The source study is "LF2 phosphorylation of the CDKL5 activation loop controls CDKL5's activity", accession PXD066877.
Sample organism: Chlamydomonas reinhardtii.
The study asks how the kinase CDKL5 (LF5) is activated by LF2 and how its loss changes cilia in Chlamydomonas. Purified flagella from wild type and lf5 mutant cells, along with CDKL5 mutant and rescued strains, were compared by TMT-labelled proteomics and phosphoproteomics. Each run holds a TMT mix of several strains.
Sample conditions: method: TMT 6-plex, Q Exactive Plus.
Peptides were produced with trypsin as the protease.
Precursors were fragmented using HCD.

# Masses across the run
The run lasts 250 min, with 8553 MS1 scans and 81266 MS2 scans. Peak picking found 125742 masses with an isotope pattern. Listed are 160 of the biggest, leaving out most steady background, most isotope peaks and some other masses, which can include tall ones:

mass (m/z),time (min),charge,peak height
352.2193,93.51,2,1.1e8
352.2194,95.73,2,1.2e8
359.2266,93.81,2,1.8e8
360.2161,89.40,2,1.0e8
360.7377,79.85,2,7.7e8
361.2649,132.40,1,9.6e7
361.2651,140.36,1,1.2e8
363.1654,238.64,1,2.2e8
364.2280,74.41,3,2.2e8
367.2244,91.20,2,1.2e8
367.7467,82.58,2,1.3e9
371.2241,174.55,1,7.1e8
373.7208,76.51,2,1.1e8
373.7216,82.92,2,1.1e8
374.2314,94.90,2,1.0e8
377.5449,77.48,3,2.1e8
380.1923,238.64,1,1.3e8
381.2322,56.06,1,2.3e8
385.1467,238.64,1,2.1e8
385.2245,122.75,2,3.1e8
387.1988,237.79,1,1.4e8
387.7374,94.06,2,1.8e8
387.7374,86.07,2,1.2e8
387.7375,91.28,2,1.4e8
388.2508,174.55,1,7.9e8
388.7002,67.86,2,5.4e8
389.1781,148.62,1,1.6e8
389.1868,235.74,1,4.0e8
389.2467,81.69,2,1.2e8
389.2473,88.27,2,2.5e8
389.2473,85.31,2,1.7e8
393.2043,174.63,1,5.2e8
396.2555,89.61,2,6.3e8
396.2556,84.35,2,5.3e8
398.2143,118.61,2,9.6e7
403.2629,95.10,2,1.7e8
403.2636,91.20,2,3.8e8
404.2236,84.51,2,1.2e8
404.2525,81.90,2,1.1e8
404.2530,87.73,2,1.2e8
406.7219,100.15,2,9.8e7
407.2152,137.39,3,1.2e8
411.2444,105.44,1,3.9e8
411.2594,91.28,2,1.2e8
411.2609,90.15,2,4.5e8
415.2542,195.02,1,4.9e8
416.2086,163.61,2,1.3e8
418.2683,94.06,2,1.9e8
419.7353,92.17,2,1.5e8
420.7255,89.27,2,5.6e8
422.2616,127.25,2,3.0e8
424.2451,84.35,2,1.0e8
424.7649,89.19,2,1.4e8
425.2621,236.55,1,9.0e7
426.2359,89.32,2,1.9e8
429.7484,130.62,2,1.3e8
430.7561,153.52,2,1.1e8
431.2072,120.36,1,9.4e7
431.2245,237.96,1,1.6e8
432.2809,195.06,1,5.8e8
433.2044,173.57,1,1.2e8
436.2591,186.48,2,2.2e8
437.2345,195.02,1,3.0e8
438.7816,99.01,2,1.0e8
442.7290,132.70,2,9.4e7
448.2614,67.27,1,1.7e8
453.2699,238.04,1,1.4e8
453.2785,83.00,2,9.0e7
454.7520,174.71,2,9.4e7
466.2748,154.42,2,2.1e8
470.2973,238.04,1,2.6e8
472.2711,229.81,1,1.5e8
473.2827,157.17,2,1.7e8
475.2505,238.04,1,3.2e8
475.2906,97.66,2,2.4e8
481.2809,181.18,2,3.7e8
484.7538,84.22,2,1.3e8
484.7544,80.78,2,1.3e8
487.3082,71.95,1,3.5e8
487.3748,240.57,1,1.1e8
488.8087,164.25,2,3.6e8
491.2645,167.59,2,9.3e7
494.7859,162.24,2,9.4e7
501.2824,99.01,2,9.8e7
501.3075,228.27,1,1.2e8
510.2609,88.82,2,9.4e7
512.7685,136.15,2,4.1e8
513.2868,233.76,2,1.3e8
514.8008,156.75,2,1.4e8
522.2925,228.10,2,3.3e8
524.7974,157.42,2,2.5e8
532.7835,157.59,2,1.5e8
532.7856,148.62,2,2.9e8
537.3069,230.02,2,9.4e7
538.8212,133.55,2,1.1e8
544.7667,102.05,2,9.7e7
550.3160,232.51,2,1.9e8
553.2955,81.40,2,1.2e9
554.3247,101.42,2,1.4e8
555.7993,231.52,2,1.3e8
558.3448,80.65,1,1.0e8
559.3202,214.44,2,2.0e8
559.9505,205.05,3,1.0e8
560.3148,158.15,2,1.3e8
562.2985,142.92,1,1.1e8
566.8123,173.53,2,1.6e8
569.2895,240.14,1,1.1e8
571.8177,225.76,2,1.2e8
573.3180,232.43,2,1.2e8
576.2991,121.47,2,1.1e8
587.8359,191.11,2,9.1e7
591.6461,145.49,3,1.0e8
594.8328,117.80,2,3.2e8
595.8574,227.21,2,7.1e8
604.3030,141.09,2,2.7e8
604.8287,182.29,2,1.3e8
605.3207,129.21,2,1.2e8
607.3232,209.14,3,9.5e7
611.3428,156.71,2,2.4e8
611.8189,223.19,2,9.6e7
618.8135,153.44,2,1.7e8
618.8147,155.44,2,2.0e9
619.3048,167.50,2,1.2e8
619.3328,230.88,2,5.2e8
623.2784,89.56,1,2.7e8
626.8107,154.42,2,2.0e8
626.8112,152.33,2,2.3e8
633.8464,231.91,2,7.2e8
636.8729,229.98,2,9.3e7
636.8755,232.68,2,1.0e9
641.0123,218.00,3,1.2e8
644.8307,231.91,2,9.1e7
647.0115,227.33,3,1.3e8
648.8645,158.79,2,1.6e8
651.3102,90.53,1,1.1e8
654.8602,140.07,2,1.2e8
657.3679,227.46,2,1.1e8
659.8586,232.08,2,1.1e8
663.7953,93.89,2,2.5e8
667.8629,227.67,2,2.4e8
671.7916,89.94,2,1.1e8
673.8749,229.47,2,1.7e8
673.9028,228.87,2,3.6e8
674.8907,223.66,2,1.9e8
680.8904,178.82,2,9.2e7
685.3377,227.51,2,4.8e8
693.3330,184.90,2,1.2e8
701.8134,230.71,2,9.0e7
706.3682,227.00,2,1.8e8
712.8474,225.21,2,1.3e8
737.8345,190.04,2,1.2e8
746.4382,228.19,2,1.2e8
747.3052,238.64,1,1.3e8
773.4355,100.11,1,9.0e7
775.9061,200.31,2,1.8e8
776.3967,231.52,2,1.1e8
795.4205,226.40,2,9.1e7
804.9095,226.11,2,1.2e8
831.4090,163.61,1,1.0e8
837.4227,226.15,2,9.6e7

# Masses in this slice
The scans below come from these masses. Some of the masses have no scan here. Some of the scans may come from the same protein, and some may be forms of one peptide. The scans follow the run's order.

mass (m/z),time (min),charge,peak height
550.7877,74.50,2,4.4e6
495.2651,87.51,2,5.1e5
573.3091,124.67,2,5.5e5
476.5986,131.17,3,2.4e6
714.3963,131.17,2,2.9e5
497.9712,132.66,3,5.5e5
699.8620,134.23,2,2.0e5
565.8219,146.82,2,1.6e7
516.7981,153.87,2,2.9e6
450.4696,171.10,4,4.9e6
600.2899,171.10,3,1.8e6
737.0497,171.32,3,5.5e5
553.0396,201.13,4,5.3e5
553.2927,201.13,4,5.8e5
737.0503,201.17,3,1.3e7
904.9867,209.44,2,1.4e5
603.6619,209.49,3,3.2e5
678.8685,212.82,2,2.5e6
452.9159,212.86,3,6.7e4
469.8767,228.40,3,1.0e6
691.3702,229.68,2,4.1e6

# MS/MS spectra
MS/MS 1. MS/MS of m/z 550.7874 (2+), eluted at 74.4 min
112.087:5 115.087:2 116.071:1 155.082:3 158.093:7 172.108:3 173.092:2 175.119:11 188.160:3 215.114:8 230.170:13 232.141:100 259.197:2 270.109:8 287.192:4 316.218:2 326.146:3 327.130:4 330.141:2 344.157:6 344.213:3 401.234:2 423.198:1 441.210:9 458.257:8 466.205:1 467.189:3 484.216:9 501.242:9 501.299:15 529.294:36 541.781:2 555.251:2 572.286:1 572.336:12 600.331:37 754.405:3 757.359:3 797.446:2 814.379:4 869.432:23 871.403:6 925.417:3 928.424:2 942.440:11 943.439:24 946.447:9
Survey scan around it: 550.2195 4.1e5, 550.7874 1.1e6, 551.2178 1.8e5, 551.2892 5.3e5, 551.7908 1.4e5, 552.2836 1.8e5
Ion assignments: immonium R-NH3 112.087 | internal-PG 155.082 | y1-NH3 158.093 | y1 175.119 | y2-NH3 215.114 | cleaved tag 230.170 | y2 232.141 | a1 259.197 | internal-PGD 270.109 | b1 287.192 | a2 316.218 | internal-PGDG 327.130 | y3-NH3 330.141 | b2 344.213 | b3 401.234 | b4 458.257 | y5-NH3 484.216 | y5 501.242 | a5 501.299 | b5 529.294 | p-H2O^2 541.781 | y6-NH3 555.251 | a6 572.336 | b6 600.331 | b8 754.405 | y9 757.359 | y10 814.379 | b9 869.432
Peptide: (tmt)-GGGGAAPGDGR
Confidence: 0.99
Other possibilities: nothing close

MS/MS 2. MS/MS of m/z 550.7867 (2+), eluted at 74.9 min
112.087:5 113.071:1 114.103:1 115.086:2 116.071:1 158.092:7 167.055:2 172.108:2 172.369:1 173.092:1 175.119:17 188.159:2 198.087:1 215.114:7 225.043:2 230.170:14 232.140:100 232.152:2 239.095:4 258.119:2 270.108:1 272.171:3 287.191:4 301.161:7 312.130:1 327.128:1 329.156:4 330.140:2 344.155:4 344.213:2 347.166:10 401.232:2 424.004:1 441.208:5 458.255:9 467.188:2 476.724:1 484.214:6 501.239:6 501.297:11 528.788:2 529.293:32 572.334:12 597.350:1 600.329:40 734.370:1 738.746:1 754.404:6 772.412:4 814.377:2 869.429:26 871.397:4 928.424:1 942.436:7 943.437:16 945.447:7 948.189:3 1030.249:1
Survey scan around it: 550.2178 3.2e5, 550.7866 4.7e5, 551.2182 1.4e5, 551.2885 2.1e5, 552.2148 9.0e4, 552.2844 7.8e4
The same precursor as scan 1. The peaks in common include that scan's b5, b6, b8, b9, y1, y2, y5 and y10.
Ion assignments: immonium R-NH3 112.087 | y1-NH3 158.092 | y1 175.119 | y2-NH3 215.114 | cleaved tag 230.170 | y2 232.140 | internal-PGD 270.108 | b1 287.191 | internal-PGDG 327.128 | y3-H2O 329.156 | y3-NH3 330.140 | b2 344.213 | y3 347.166 | b3 401.232 | b4 458.255 | y5-NH3 484.214 | y5 501.239 | a5 501.297 | b5 529.293 | a6 572.334 | b6 600.329 | b8 754.404 | y10 814.377 | b9 869.429
Peptide: (tmt)-GGGGAAPGDGR
Confidence: 0.99
Other possibilities: nothing close

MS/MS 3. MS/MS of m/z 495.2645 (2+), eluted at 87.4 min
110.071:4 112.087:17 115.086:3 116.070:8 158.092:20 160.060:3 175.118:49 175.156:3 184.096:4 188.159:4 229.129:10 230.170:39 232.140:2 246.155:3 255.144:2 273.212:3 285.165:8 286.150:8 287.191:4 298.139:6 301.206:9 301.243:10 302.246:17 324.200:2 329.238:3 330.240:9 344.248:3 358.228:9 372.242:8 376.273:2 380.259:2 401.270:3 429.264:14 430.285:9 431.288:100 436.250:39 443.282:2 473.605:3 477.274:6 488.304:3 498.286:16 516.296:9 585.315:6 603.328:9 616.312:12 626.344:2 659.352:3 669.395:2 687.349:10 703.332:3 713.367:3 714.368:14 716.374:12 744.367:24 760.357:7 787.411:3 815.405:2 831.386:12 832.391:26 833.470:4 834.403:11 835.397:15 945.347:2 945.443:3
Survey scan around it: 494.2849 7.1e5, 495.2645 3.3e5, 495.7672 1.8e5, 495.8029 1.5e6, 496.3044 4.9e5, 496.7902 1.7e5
Ion assignments: immonium R-NH3 112.087 | y1-NH3 158.092 | y1 175.118 | y2-NH3 229.129 | cleaved tag 230.170 | y2 246.155 | y3-H2O 285.165 | y3-NH3 286.150 | b1 358.228 | a2 401.270 | b2 429.264 | a4 659.352 | b4 687.349 | a5 716.374 | b5 744.367 | a6 787.411 | b6 815.405
Peptide: (tmt)-QAEEGAR
Confidence: 0.50
Other possibilities: nothing close

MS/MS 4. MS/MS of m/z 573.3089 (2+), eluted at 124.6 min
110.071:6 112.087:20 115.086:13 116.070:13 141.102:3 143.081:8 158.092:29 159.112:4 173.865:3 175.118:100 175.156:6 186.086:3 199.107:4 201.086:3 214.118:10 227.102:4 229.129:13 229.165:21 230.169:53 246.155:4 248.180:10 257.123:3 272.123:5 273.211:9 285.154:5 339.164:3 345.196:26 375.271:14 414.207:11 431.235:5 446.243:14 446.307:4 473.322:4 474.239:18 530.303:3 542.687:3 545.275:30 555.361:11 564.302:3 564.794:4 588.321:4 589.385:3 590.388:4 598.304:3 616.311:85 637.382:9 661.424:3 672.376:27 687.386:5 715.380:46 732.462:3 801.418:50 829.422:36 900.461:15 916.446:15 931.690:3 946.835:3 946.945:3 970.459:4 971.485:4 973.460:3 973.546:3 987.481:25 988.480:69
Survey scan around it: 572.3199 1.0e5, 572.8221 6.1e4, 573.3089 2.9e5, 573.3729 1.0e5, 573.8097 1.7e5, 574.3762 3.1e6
Ion assignments: immonium R-NH3 112.087 | internal-AA-CO 115.086 | internal-AA 143.081 | y1-NH3 158.092 | y1 175.118 | internal-NA 186.086 | internal-EA 201.086 | internal-VN 214.118 | y2-NH3 229.129 | cleaved tag 230.169 | y2 246.155 | internal-NAA 257.123 | internal-EAA 272.123 | internal-AVN 285.154 | b1 345.196 | y4-NH3 414.207 | y4 431.235 | a2 446.243 | b2 474.239 | y5 530.303 | b3 545.275 | p-H2O^2 564.302 | p-NH3^2 564.794 | a4 588.321 | b4-H2O 598.304 | b4 616.311 | y7 672.376 | a5 687.386 | b5 715.380 | y8 801.418 | b6 829.422 | b7 900.461
Peptide: (tmt)-DEAAVNAAR
Confidence: 0.99
Other possibilities: nothing close

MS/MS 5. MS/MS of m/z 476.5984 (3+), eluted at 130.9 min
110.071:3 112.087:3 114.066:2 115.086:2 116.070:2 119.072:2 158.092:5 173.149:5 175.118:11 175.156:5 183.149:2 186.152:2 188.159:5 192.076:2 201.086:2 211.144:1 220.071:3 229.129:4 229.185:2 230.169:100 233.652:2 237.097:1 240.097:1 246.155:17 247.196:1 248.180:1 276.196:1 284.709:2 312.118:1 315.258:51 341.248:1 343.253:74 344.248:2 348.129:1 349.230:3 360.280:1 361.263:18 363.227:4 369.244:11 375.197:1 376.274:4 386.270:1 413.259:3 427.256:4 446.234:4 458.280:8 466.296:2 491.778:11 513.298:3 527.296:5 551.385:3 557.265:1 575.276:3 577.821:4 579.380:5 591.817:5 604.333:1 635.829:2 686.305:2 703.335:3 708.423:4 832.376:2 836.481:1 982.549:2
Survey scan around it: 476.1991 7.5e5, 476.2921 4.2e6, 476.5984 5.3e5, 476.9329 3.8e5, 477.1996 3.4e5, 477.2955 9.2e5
Ion assignments: immonium R-NH3 112.087 | y1-NH3 158.092 | y1 175.118 | y2-NH3 229.129 | cleaved tag 230.169 | b2-NH3^2 233.652 | y2 246.155 | b4^2 363.227 | y3 375.197 | b1 386.270 | b5^2 427.256 | y4 446.234 | b2-NH3 466.296 | b6^2 491.778 | b7^2 527.296 | y5-H2O 557.265 | y5 575.276 | b3-NH3 579.380 | b8^2 591.817 | y6-NH3 686.305 | y6 703.335 | b4-NH3 708.423 | y7 832.376 | b5-NH3 836.481 | b6 982.549
Peptide: (tmt)-RPLEQEAEAR
Confidence: 0.99
Other possibilities: nothing close

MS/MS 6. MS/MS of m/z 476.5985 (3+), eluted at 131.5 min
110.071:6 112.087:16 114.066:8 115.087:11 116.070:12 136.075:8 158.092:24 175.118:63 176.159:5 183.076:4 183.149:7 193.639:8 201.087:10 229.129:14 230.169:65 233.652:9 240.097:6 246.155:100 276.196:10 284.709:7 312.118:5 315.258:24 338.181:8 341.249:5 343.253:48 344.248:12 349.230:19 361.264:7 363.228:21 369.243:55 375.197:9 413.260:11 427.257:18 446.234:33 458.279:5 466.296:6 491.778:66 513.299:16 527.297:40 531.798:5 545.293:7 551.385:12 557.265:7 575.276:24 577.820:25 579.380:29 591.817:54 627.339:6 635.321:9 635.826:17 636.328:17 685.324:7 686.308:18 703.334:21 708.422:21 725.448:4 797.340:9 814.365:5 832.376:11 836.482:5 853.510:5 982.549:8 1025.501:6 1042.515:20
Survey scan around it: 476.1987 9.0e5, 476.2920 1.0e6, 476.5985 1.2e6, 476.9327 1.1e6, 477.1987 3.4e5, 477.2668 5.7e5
Same precursor as scan 5. The peaks in common include scan 5's b8^2, y1, y2, y3, y4, y5, y6 and y7.
Ion assignments: immonium R-NH3 112.087 | y1-NH3 158.092 | y1 175.118 | internal-EA-H2O 183.076 | b1^2 193.639 | internal-EA 201.087 | y2-NH3 229.129 | cleaved tag 230.169 | b2-NH3^2 233.652 | y2 246.155 | b4^2 363.228 | y3 375.197 | b5^2 427.257 | y4 446.234 | b2-NH3 466.296 | b6^2 491.778 | b7^2 527.297 | y5-H2O 557.265 | y5 575.276 | b3-NH3 579.380 | b8^2 591.817 | b9^2 627.339 | y6-H2O 685.324 | y6-NH3 686.308 | y6 703.334 | b4-NH3 708.422 | b4 725.448 | y7-H2O 814.365 | y7 832.376 | b5-NH3 836.482 | b5 853.510 | b6 982.549 | y9 1042.515
Peptide: (tmt)-RPLEQEAEAR
Confidence: 0.99
Other possibilities: nothing close

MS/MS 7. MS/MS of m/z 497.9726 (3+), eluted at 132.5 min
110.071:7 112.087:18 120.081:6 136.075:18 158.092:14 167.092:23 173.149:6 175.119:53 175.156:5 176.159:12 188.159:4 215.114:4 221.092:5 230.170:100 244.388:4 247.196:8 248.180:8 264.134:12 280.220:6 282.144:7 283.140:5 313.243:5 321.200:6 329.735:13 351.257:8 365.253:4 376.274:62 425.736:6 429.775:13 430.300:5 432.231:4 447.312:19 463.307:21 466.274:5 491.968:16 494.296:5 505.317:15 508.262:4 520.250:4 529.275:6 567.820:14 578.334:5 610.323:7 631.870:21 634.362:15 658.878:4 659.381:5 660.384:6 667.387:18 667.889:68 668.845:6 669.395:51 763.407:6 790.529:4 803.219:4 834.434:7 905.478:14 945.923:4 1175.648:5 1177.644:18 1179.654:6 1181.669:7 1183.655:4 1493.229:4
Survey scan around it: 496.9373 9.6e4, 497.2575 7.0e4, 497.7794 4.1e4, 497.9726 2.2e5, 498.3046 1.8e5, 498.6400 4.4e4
Ion assignments: cleaved tag 230.170 | b2^2 329.735 | b3^2 365.253 | y1 376.274 | b4^2 429.775 | p-H2O^3 491.968 | b5^2 494.296 | y2 505.317 | y3 634.362 | y4 763.407 | y5 834.434 | y6 905.478
Peptide: (tmt)-K(tmt)AAEEEK(tmt)
Confidence: 0.90
Other possibilities: nothing close

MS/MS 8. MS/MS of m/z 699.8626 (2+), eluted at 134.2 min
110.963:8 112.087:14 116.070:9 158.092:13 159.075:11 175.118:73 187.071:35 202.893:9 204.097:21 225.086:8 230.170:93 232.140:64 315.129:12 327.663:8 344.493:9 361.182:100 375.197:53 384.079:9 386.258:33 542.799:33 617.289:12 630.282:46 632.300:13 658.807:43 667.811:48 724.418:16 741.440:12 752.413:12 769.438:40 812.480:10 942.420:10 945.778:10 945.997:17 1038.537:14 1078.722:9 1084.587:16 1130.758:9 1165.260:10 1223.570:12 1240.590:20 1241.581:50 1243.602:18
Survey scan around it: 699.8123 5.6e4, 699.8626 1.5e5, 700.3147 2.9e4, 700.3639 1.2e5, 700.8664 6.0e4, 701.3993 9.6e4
Ion assignments: -
Peptide: none found

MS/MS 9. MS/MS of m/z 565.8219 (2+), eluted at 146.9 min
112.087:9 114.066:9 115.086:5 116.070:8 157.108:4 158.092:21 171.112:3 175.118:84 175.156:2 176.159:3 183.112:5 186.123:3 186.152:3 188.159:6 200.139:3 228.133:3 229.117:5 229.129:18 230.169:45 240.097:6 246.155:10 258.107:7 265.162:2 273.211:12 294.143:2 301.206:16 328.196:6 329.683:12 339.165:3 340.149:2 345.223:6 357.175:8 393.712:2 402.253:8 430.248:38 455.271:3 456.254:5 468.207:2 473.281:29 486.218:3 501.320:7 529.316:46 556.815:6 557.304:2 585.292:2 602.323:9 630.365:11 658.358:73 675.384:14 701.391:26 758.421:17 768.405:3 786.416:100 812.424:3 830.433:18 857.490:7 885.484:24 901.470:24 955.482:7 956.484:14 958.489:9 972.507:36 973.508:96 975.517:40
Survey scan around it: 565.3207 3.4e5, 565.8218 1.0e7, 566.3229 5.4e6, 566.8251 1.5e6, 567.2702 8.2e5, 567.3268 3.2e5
Ion assignments: immonium R-NH3 112.087 | y1-H2O 157.108 | y1-NH3 158.092 | internal-VA 171.112 | y1 175.118 | internal-QV-CO 200.139 | internal-QV 228.133 | internal-EV 229.117 | y2-NH3 229.129 | cleaved tag 230.169 | internal-EQ-H2O 240.097 | y2 246.155 | internal-EQ 258.107 | a1 273.211 | b1 301.206 | y3-NH3 328.196 | internal-VEQ-H2O 339.165 | y3 345.223 | internal-VEQ 357.175 | a2 402.253 | b2 430.248 | y4-H2O 455.271 | y4-NH3 456.254 | y4 473.281 | internal-EVEQ 486.218 | a3 501.320 | b3 529.316 | p-H2O^2 556.815 | p-NH3^2 557.304 | y5-NH3 585.292 | y5 602.323 | a4 630.365 | b4 658.358 | y6 701.391 | a5 758.421 | b5-H2O 768.405 | b5 786.416 | y7-H2O 812.424 | y7 830.433 | a6 857.490 | b6 885.484
Peptide: (tmt)-AEVEQVAR
Confidence: 0.99
Other possibilities: nothing close

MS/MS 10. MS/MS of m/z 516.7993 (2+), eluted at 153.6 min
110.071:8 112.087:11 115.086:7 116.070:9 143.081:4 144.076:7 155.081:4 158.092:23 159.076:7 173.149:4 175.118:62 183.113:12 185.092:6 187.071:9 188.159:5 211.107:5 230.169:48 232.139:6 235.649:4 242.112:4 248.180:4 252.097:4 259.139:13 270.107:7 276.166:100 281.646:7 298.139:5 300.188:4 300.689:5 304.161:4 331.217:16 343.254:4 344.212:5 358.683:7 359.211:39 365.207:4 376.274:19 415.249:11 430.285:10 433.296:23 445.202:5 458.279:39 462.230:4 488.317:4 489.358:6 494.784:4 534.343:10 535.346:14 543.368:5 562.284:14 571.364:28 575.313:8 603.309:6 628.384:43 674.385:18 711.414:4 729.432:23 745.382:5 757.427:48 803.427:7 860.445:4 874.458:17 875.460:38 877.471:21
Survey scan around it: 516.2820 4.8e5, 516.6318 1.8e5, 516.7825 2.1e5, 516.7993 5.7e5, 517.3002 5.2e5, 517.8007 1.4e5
Ion assignments: immonium R-NH3 112.087 | y1-NH3 158.092 | internal-GE-CO 159.076 | y1 175.118 | internal-GE 187.071 | cleaved tag 230.169 | y2-NH3 259.139 | y2 276.166 | a1 331.217 | b1 359.211 | a2 430.285 | y4-NH3 445.202 | b2 458.279 | y4 462.230 | a3 543.368 | b3 571.364 | y5 575.313 | b4 628.384 | y6 674.385 | a5 729.432 | b5 757.427
Peptide: (tmt)-EVLGETR
Confidence: 0.98
Other possibilities: nothing close

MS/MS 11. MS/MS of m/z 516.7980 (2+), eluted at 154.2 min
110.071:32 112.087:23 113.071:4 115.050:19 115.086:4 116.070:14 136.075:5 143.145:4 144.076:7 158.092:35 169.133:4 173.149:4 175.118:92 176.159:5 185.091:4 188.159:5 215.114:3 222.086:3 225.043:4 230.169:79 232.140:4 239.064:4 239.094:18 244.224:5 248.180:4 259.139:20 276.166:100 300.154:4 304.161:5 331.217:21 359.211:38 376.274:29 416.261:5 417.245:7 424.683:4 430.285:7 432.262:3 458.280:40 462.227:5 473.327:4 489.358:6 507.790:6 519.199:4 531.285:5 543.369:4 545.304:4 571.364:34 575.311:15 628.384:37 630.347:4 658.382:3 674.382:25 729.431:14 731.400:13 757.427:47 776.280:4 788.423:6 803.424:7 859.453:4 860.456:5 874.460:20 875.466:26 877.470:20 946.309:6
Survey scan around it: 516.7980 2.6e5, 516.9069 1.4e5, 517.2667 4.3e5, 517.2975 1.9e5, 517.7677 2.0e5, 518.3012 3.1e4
The same precursor as scan 10. Recurring here: scan 10's b3, b4, b5, y1, y2, y4, y5 and y6.
Ion assignments: immonium R-NH3 112.087 | y1-NH3 158.092 | y1 175.118 | cleaved tag 230.169 | y2-NH3 259.139 | y2 276.166 | internal-LGE 300.154 | a1 331.217 | b1 359.211 | a2 430.285 | b2 458.280 | y4 462.227 | p-H2O^2 507.790 | a3 543.369 | b3 571.364 | y5 575.311 | b4 628.384 | y6 674.382 | a5 729.431 | b5 757.427
Peptide: (tmt)-EVLGETR
Confidence: 0.98
Other possibilities: nothing close

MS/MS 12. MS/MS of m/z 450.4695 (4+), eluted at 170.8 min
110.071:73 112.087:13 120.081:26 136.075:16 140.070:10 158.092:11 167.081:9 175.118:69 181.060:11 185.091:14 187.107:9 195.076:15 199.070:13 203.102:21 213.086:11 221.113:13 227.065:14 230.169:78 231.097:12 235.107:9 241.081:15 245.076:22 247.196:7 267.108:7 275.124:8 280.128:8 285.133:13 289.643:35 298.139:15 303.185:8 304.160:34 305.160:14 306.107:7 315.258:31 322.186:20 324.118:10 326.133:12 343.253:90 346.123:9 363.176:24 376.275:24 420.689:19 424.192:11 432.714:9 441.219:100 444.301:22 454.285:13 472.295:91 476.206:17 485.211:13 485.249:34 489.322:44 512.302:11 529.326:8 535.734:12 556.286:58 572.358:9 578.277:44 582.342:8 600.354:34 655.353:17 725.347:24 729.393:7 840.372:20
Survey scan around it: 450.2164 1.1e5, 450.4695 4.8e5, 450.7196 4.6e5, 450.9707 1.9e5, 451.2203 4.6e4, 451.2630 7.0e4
Ion assignments: immonium H 110.071 | immonium R-NH3 112.087 | immonium F 120.081 | y1-NH3 158.092 | y1 175.118 | internal-ET-CO 203.102 | internal-ET-H2O 213.086 | y3^2 221.113 | internal-ED-H2O 227.065 | cleaved tag 230.169 | internal-ET 231.097 | internal-ED 245.076 | internal-HE 267.108 | internal-HH 275.124 | internal-FH 285.133 | y4^2 289.643 | y2 304.160 | a1 315.258 | b1 343.253 | internal-TED 346.123 | y5^2 363.176 | y6^2 420.689 | y3-NH3 424.192 | y3 441.219 | a2 444.301 | b2-H2O 454.285 | b2 472.295 | y7-H2O^2 476.206 | y7^2 485.211 | y8^2 535.734 | a3 572.358 | y4 578.277 | b3-H2O 582.342 | b3 600.354 | y5 725.347 | b4 729.393 | y6 840.372
Peptide: (tmt)-LEQETEDFHHER
Confidence: 0.99
Other possibilities: nothing close

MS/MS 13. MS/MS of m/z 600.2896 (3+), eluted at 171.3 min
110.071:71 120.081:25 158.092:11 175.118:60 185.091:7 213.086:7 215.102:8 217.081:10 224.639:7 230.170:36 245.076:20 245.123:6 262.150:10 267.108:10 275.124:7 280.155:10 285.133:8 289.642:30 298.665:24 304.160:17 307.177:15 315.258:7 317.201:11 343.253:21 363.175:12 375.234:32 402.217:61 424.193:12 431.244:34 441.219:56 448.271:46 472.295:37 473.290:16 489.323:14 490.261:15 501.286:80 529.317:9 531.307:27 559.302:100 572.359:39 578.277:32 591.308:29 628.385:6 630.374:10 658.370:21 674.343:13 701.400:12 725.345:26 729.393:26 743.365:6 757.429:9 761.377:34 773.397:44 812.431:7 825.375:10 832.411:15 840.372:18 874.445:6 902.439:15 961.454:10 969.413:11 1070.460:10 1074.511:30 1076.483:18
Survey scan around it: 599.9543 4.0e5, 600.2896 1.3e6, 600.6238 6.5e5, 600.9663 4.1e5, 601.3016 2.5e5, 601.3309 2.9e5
The same neutral mass as scan 12, at another charge and at about the same time. Recurring here: that scan's y1, y2, y3, y4, y4^2, y5, y5^2 and y6.
Ion assignments: immonium H 110.071 | immonium F 120.081 | y1-NH3 158.092 | y1 175.118 | cleaved tag 230.170 | y4^2 289.642 | y2 304.160 | a1 315.258 | b1 343.253 | y5^2 363.175 | y3-NH3 424.193 | y3 441.219 | b2 472.295 | a3 572.359 | y4 578.277 | a4 701.400 | y5 725.345 | b4 729.393 | b5-H2O 812.431 | y6 840.372 | y7 969.413 | y8 1070.460 | b7 1074.511
Peptide: (tmt)-LEQETEDFHHER
Confidence: 0.99
Other possibilities: nothing close
Probably co-isolated: (tmt)-SNQVDEASM(ox)TDLSR (3+), giving y2 262.150 | y3 375.234 | b2 431.244 | y4 490.261 | b3 559.302 | y5 591.308 | b4 658.370 | b5 773.397 | y7 825.375 | b6 902.439

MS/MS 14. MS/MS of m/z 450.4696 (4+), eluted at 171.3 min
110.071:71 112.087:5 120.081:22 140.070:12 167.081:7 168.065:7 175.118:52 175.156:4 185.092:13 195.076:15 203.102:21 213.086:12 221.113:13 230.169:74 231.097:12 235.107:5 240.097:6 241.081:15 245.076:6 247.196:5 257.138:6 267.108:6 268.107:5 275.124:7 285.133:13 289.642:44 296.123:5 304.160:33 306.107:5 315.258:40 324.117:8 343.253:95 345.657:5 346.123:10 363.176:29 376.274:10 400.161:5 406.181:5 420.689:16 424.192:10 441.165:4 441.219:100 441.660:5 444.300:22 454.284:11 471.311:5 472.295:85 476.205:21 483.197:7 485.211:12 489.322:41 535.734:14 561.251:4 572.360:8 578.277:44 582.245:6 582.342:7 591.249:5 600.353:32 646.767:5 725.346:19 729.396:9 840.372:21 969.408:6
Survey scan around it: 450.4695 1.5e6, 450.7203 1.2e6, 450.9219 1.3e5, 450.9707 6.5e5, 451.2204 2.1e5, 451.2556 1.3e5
Same precursor as scan 12. Recurring here: scan 12's y4, y4^2, y5, y5^2, y6, y6^2, y7^2 and y8^2.
Ion assignments: immonium H 110.071 | immonium R-NH3 112.087 | immonium F 120.081 | y1 175.118 | internal-ET-CO 203.102 | internal-ET-H2O 213.086 | y3^2 221.113 | cleaved tag 230.169 | internal-ET 231.097 | internal-ED 245.076 | internal-FH-CO 257.138 | internal-HE 267.108 | internal-HH 275.124 | internal-FH 285.133 | y4^2 289.642 | y2 304.160 | a1 315.258 | b1 343.253 | internal-TED 346.123 | y5^2 363.176 | internal-DFH 400.161 | y6^2 420.689 | y3-NH3 424.192 | y3 441.219 | a2 444.300 | b2-H2O 454.284 | b2 472.295 | y7-H2O^2 476.205 | y7^2 485.211 | y8^2 535.734 | y4-NH3 561.251 | a3 572.360 | y4 578.277 | b3-H2O 582.342 | y9-H2O^2 591.249 | b3 600.353 | y5 725.346 | b4 729.396 | y6 840.372 | y7 969.408
Peptide: (tmt)-LEQETEDFHHER
Confidence: 0.99
Other possibilities: nothing close

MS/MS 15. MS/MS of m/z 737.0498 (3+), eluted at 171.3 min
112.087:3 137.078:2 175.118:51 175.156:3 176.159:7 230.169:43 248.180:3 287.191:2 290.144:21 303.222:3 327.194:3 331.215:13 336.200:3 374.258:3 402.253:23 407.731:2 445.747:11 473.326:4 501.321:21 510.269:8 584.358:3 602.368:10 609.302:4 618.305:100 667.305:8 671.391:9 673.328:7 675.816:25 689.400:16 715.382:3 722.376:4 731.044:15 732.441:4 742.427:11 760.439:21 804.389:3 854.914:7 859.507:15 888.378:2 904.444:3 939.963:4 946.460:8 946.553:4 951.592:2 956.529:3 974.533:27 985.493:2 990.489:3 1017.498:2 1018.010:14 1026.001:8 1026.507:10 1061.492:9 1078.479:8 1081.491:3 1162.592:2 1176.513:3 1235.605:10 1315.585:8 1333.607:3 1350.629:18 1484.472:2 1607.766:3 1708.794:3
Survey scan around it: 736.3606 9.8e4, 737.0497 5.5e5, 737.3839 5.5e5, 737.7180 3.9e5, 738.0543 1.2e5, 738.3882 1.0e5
Ion assignments: immonium R-NH3 112.087 | y1 175.118 | cleaved tag 230.169 | y2 290.144 | a1 303.222 | b1 331.215 | a2 374.258 | b2 402.253 | y5^2 445.747 | a3 473.326 | b3 501.321 | y6^2 510.269 | b4-H2O 584.358 | b4 602.368 | y8-H2O^2 609.302 | y8^2 618.305 | y9-NH3^2 667.305 | b5-H2O 671.391 | y9^2 675.816 | b5 689.400 | p-H2O^3 731.044 | a6 732.441 | b6-H2O 742.427 | b6 760.439 | y12^2 804.389 | y13^2 854.914 | b7 859.507 | y14^2 904.444 | y15^2 939.963 | b8-H2O 956.529 | b8 974.533 | b15^2 1018.010 | y8 1235.605 | y9-NH3 1333.607 | y9 1350.629 | y12 1607.766
Peptide: (tmt)-TAVTSAVDSEENK(tmt)EDR
Confidence: 0.99
Other possibilities: nothing close

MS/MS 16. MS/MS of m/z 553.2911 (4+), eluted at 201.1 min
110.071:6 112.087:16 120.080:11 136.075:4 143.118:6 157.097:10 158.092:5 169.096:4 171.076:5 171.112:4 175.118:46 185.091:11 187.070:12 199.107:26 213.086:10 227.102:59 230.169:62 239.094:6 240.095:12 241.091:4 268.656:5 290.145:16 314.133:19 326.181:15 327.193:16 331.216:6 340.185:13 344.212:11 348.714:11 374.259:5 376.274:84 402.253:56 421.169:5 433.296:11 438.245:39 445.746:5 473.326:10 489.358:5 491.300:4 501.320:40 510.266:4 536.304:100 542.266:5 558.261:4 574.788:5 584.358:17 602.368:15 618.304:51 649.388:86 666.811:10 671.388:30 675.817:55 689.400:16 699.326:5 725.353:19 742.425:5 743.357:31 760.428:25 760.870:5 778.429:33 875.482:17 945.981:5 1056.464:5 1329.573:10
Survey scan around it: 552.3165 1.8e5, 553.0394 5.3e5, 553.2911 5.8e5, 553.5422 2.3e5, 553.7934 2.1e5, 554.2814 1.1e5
Ion assignments: immonium R-NH3 112.087 | y1-NH3 158.092 | y1 175.118 | cleaved tag 230.169 | y2 290.145 | b1 331.216 | a2 374.259 | b2 402.253 | y5^2 445.746 | a3 473.326 | b3 501.320 | y6^2 510.266 | y7^2 574.788 | b4-H2O 584.358 | b4 602.368 | y8^2 618.304 | y9-H2O^2 666.811 | b5-H2O 671.388 | y9^2 675.817 | b5 689.400 | y10^2 725.353 | b6-H2O 742.425 | y11^2 760.870
Peptide: (tmt)-TAVTSAVDSEENK(tmt)EDR picked at isotope +1
Confidence: 0.99
Other possibilities: nothing close

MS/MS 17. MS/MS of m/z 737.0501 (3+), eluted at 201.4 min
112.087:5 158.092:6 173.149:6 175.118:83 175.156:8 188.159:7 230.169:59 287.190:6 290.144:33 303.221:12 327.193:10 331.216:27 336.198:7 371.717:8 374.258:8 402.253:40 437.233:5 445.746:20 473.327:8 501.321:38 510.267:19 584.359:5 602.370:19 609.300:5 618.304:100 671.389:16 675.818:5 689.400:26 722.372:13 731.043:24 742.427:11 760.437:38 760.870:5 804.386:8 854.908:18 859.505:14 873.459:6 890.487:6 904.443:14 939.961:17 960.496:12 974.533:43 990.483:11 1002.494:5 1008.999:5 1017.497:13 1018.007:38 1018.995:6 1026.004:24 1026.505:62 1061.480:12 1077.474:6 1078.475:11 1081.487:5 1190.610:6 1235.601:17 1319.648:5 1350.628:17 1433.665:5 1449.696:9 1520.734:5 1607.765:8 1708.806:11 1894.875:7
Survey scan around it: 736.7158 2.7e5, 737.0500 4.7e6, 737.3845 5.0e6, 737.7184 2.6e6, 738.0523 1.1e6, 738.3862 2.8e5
The same precursor as scan 15, but 30 min later. Shared peaks include scan 15's y8^2, y9, y9^2, y12, y12^2, y13^2, y14^2 and y15^2.
Ion assignments: immonium R-NH3 112.087 | y1-NH3 158.092 | y1 175.118 | cleaved tag 230.169 | y2 290.144 | a1 303.221 | b1 331.216 | a2 374.258 | b2 402.253 | y5-NH3^2 437.233 | y5^2 445.746 | a3 473.327 | b3 501.321 | y6^2 510.267 | b4-H2O 584.359 | b4 602.370 | y8-H2O^2 609.300 | y8^2 618.304 | b5-H2O 671.389 | y9^2 675.818 | b5 689.400 | p-H2O^3 731.043 | b6-H2O 742.427 | b6 760.437 | y11^2 760.870 | y12^2 804.386 | y13^2 854.908 | b7 859.505 | y5-NH3 873.459 | y5 890.487 | y14^2 904.443 | y15^2 939.961 | b14^2 960.496 | b8 974.533 | y6-NH3 1002.494 | b15-H2O^2 1008.999 | b15^2 1018.007 | b10 1190.610 | y8 1235.601 | b11 1319.648 | y9 1350.628 | y10 1449.696 | y11 1520.734 | y12 1607.765 | y13 1708.806
Peptide: (tmt)-TAVTSAVDSEENK(tmt)EDR
Confidence: 0.99
Other possibilities: nothing close

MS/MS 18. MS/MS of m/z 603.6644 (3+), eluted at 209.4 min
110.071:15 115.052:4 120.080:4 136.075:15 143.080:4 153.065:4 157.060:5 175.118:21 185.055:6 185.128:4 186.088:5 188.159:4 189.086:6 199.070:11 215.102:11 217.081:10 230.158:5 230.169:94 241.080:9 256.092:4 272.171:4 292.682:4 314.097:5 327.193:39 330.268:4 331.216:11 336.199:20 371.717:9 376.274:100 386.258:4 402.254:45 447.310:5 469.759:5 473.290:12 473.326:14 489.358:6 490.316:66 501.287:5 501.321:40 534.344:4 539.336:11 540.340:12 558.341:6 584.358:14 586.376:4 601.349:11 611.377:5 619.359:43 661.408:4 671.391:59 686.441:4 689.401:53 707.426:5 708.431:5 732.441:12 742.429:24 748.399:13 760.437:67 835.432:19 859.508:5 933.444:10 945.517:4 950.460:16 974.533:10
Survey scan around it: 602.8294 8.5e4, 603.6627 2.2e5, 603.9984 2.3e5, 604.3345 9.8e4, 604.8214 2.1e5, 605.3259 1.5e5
Against scan 15, this peptide measures about 400.16 Da lighter. The peaks in common include scan 15's b1, b2, b3, b5, b6, b7 and b8. Moved by the same mass: scan 15's y8 to 835.432 (y5 here), y9 to 950.460 (y6 here).
Ion assignments: internal-TS 189.086 | internal-SE-H2O 199.070 | internal-VD 215.102 | internal-SE 217.081 | cleaved tag 230.169 | b1 331.216 | y1 376.274 | b2 402.254 | y2-NH3 473.290 | a3 473.326 | y2 490.316 | b3 501.321 | b4-H2O 584.358 | y3-H2O 601.349 | y3 619.359 | a5 661.408 | b5-H2O 671.391 | b5 689.401 | a6 732.441 | b6-H2O 742.429 | y4 748.399 | b6 760.437 | y5 835.432 | b7 859.508 | y6 950.460 | b8 974.533
Peptide: (tmt)-TAVTSAVDSEENK(tmt)
Confidence: 0.90
Other possibilities: nothing close

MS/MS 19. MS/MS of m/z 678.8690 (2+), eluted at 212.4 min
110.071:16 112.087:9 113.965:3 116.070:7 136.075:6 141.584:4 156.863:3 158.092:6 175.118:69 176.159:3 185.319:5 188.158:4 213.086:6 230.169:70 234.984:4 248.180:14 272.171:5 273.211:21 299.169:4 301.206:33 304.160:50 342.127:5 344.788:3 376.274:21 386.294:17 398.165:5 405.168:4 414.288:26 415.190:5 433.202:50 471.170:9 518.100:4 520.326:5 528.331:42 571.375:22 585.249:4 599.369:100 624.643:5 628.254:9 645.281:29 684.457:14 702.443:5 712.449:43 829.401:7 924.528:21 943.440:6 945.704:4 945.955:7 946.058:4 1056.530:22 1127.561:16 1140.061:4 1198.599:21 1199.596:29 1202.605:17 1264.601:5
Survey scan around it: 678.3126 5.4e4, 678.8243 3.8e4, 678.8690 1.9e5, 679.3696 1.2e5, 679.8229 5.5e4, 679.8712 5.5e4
Ion assignments: immonium R-NH3 112.087 | y1-NH3 158.092 | y1 175.118 | internal-PD 213.086 | cleaved tag 230.169 | a1 273.211 | internal-LNA 299.169 | b1 301.206 | y2 304.160 | internal-PDE 342.127 | a2 386.294 | b2 414.288 | y3-H2O 415.190 | y3 433.202 | internal-PDEE 471.170 | b3 528.331 | a4 571.375 | b4 599.369 | y5-NH3 628.254 | y5 645.281 | a5 684.457 | b5 712.449 | y7 829.401 | b7 924.528 | y8 943.440 | y9 1056.530
Peptide: (tmt)-ALNAIPDEER
Confidence: 0.99
Other possibilities: nothing close

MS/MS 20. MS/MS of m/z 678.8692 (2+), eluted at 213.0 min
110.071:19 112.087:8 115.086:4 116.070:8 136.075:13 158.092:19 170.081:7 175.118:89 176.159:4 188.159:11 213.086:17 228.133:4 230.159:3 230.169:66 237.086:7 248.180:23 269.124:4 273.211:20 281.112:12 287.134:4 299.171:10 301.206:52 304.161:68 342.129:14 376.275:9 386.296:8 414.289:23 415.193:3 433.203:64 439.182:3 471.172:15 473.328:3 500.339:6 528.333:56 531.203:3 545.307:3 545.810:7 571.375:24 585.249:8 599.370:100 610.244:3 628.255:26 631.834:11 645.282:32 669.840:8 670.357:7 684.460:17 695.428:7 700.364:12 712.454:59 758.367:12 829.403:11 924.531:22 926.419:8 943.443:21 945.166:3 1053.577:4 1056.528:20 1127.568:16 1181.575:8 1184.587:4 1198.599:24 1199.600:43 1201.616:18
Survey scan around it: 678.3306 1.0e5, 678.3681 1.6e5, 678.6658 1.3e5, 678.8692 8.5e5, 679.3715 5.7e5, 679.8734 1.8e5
Same precursor as scan 19. Shared peaks include that scan's b7, y1, y2, y3, y5, y7, y8 and y9.
Ion assignments: immonium R-NH3 112.087 | y1-NH3 158.092 | y1 175.118 | internal-PD 213.086 | internal-LN 228.133 | cleaved tag 230.169 | a1 273.211 | y2-NH3 287.134 | internal-LNA 299.171 | b1 301.206 | y2 304.161 | internal-PDE 342.129 | a2 386.296 | b2 414.289 | y3-H2O 415.193 | y3 433.203 | internal-PDEE 471.172 | a3 500.339 | b3 528.333 | y4-NH3 531.203 | a4 571.375 | b4 599.370 | y5-NH3 628.255 | y5 645.282 | p-NH3^2 670.357 | a5 684.460 | b5-NH3 695.428 | b5 712.454 | y6 758.367 | y7 829.403 | b7 924.531 | y8-NH3 926.419 | y8 943.443 | b8 1053.577 | y9 1056.528
Peptide: (tmt)-ALNAIPDEER
Confidence: 0.99
Other possibilities: nothing close

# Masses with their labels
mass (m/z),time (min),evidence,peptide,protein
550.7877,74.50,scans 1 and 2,(tmt)-GGGGAAPGDGR,Nephrocystin 3-like N-terminal domain-containing protein (A0A2K3DW96)
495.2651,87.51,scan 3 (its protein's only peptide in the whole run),(tmt)-QAEEGAR (uncertain),"Uncharacterized protein (A0A2K3DZS1), if the peptide is right (rests on one peptide)"
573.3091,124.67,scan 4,(tmt)-DEAAVNAAR,Uncharacterized protein (A8I3Q0)
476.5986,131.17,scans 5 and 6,(tmt)-RPLEQEAEAR,Nephrocystin 3-like N-terminal domain-containing protein (A0A2K3DW96)
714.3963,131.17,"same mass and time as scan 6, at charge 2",(tmt)-RPLEQEAEAR,Nephrocystin 3-like N-terminal domain-containing protein (A0A2K3DW96)
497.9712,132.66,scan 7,(tmt)-K(tmt)AAEEEK(tmt),Nephrocystin 3-like N-terminal domain-containing protein (A0A2K3DW96)
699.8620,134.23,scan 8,unknown,-
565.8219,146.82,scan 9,(tmt)-AEVEQVAR,Ion transport domain-containing protein (A0A2K3DE40)
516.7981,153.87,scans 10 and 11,(tmt)-EVLGETR,Nephrocystin 3-like N-terminal domain-containing protein (A0A2K3DW96)
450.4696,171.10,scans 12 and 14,(tmt)-LEQETEDFHHER,Uncharacterized protein (A8I3Q0)
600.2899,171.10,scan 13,(tmt)-LEQETEDFHHER,Uncharacterized protein (A8I3Q0)
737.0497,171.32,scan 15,(tmt)-TAVTSAVDSEENK(tmt)EDR,Ion transport domain-containing protein (A0A2K3DE40)
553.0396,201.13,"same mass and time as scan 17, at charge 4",(tmt)-TAVTSAVDSEENK(tmt)EDR,Ion transport domain-containing protein (A0A2K3DE40)
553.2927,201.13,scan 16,(tmt)-TAVTSAVDSEENK(tmt)EDR picked at isotope +1,Ion transport domain-containing protein (A0A2K3DE40)
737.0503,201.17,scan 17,(tmt)-TAVTSAVDSEENK(tmt)EDR,Ion transport domain-containing protein (A0A2K3DE40)
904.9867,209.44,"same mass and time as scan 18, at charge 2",(tmt)-TAVTSAVDSEENK(tmt),Ion transport domain-containing protein (A0A2K3DE40)
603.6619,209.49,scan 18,(tmt)-TAVTSAVDSEENK(tmt),Ion transport domain-containing protein (A0A2K3DE40)
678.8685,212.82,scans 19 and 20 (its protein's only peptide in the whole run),(tmt)-ALNAIPDEER,Uncharacterized protein (A8J927) (rests on one peptide)
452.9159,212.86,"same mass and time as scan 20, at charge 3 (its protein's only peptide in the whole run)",(tmt)-ALNAIPDEER,Uncharacterized protein (A8J927) (rests on one peptide)
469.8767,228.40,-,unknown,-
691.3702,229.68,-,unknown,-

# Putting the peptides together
- Scans 1, 2, 5, 6, 7, 10 and 11: 4 peptides of Nephrocystin 3-like N-terminal domain-containing protein (CHLRE_03g159350v5, A0A2K3DW96). These scans cover residues 255-261, 643-652, 890-896 and 1792-1802 of its 3103 residues.
- Scans 4, 12, 13 and 14: 2 peptides of Uncharacterized protein (CHLRE_02g108450v5, A8I3Q0). These scans cover residues 25-33 and 66-77 of its 139 residues.
- Scans 9, 15, 16, 17 and 18: 3 peptides of Ion transport domain-containing protein (CHLRE_09g390578v5, A0A2K3DE40). These scans cover residues 239-254 and 1323-1330 of its 1404 residues.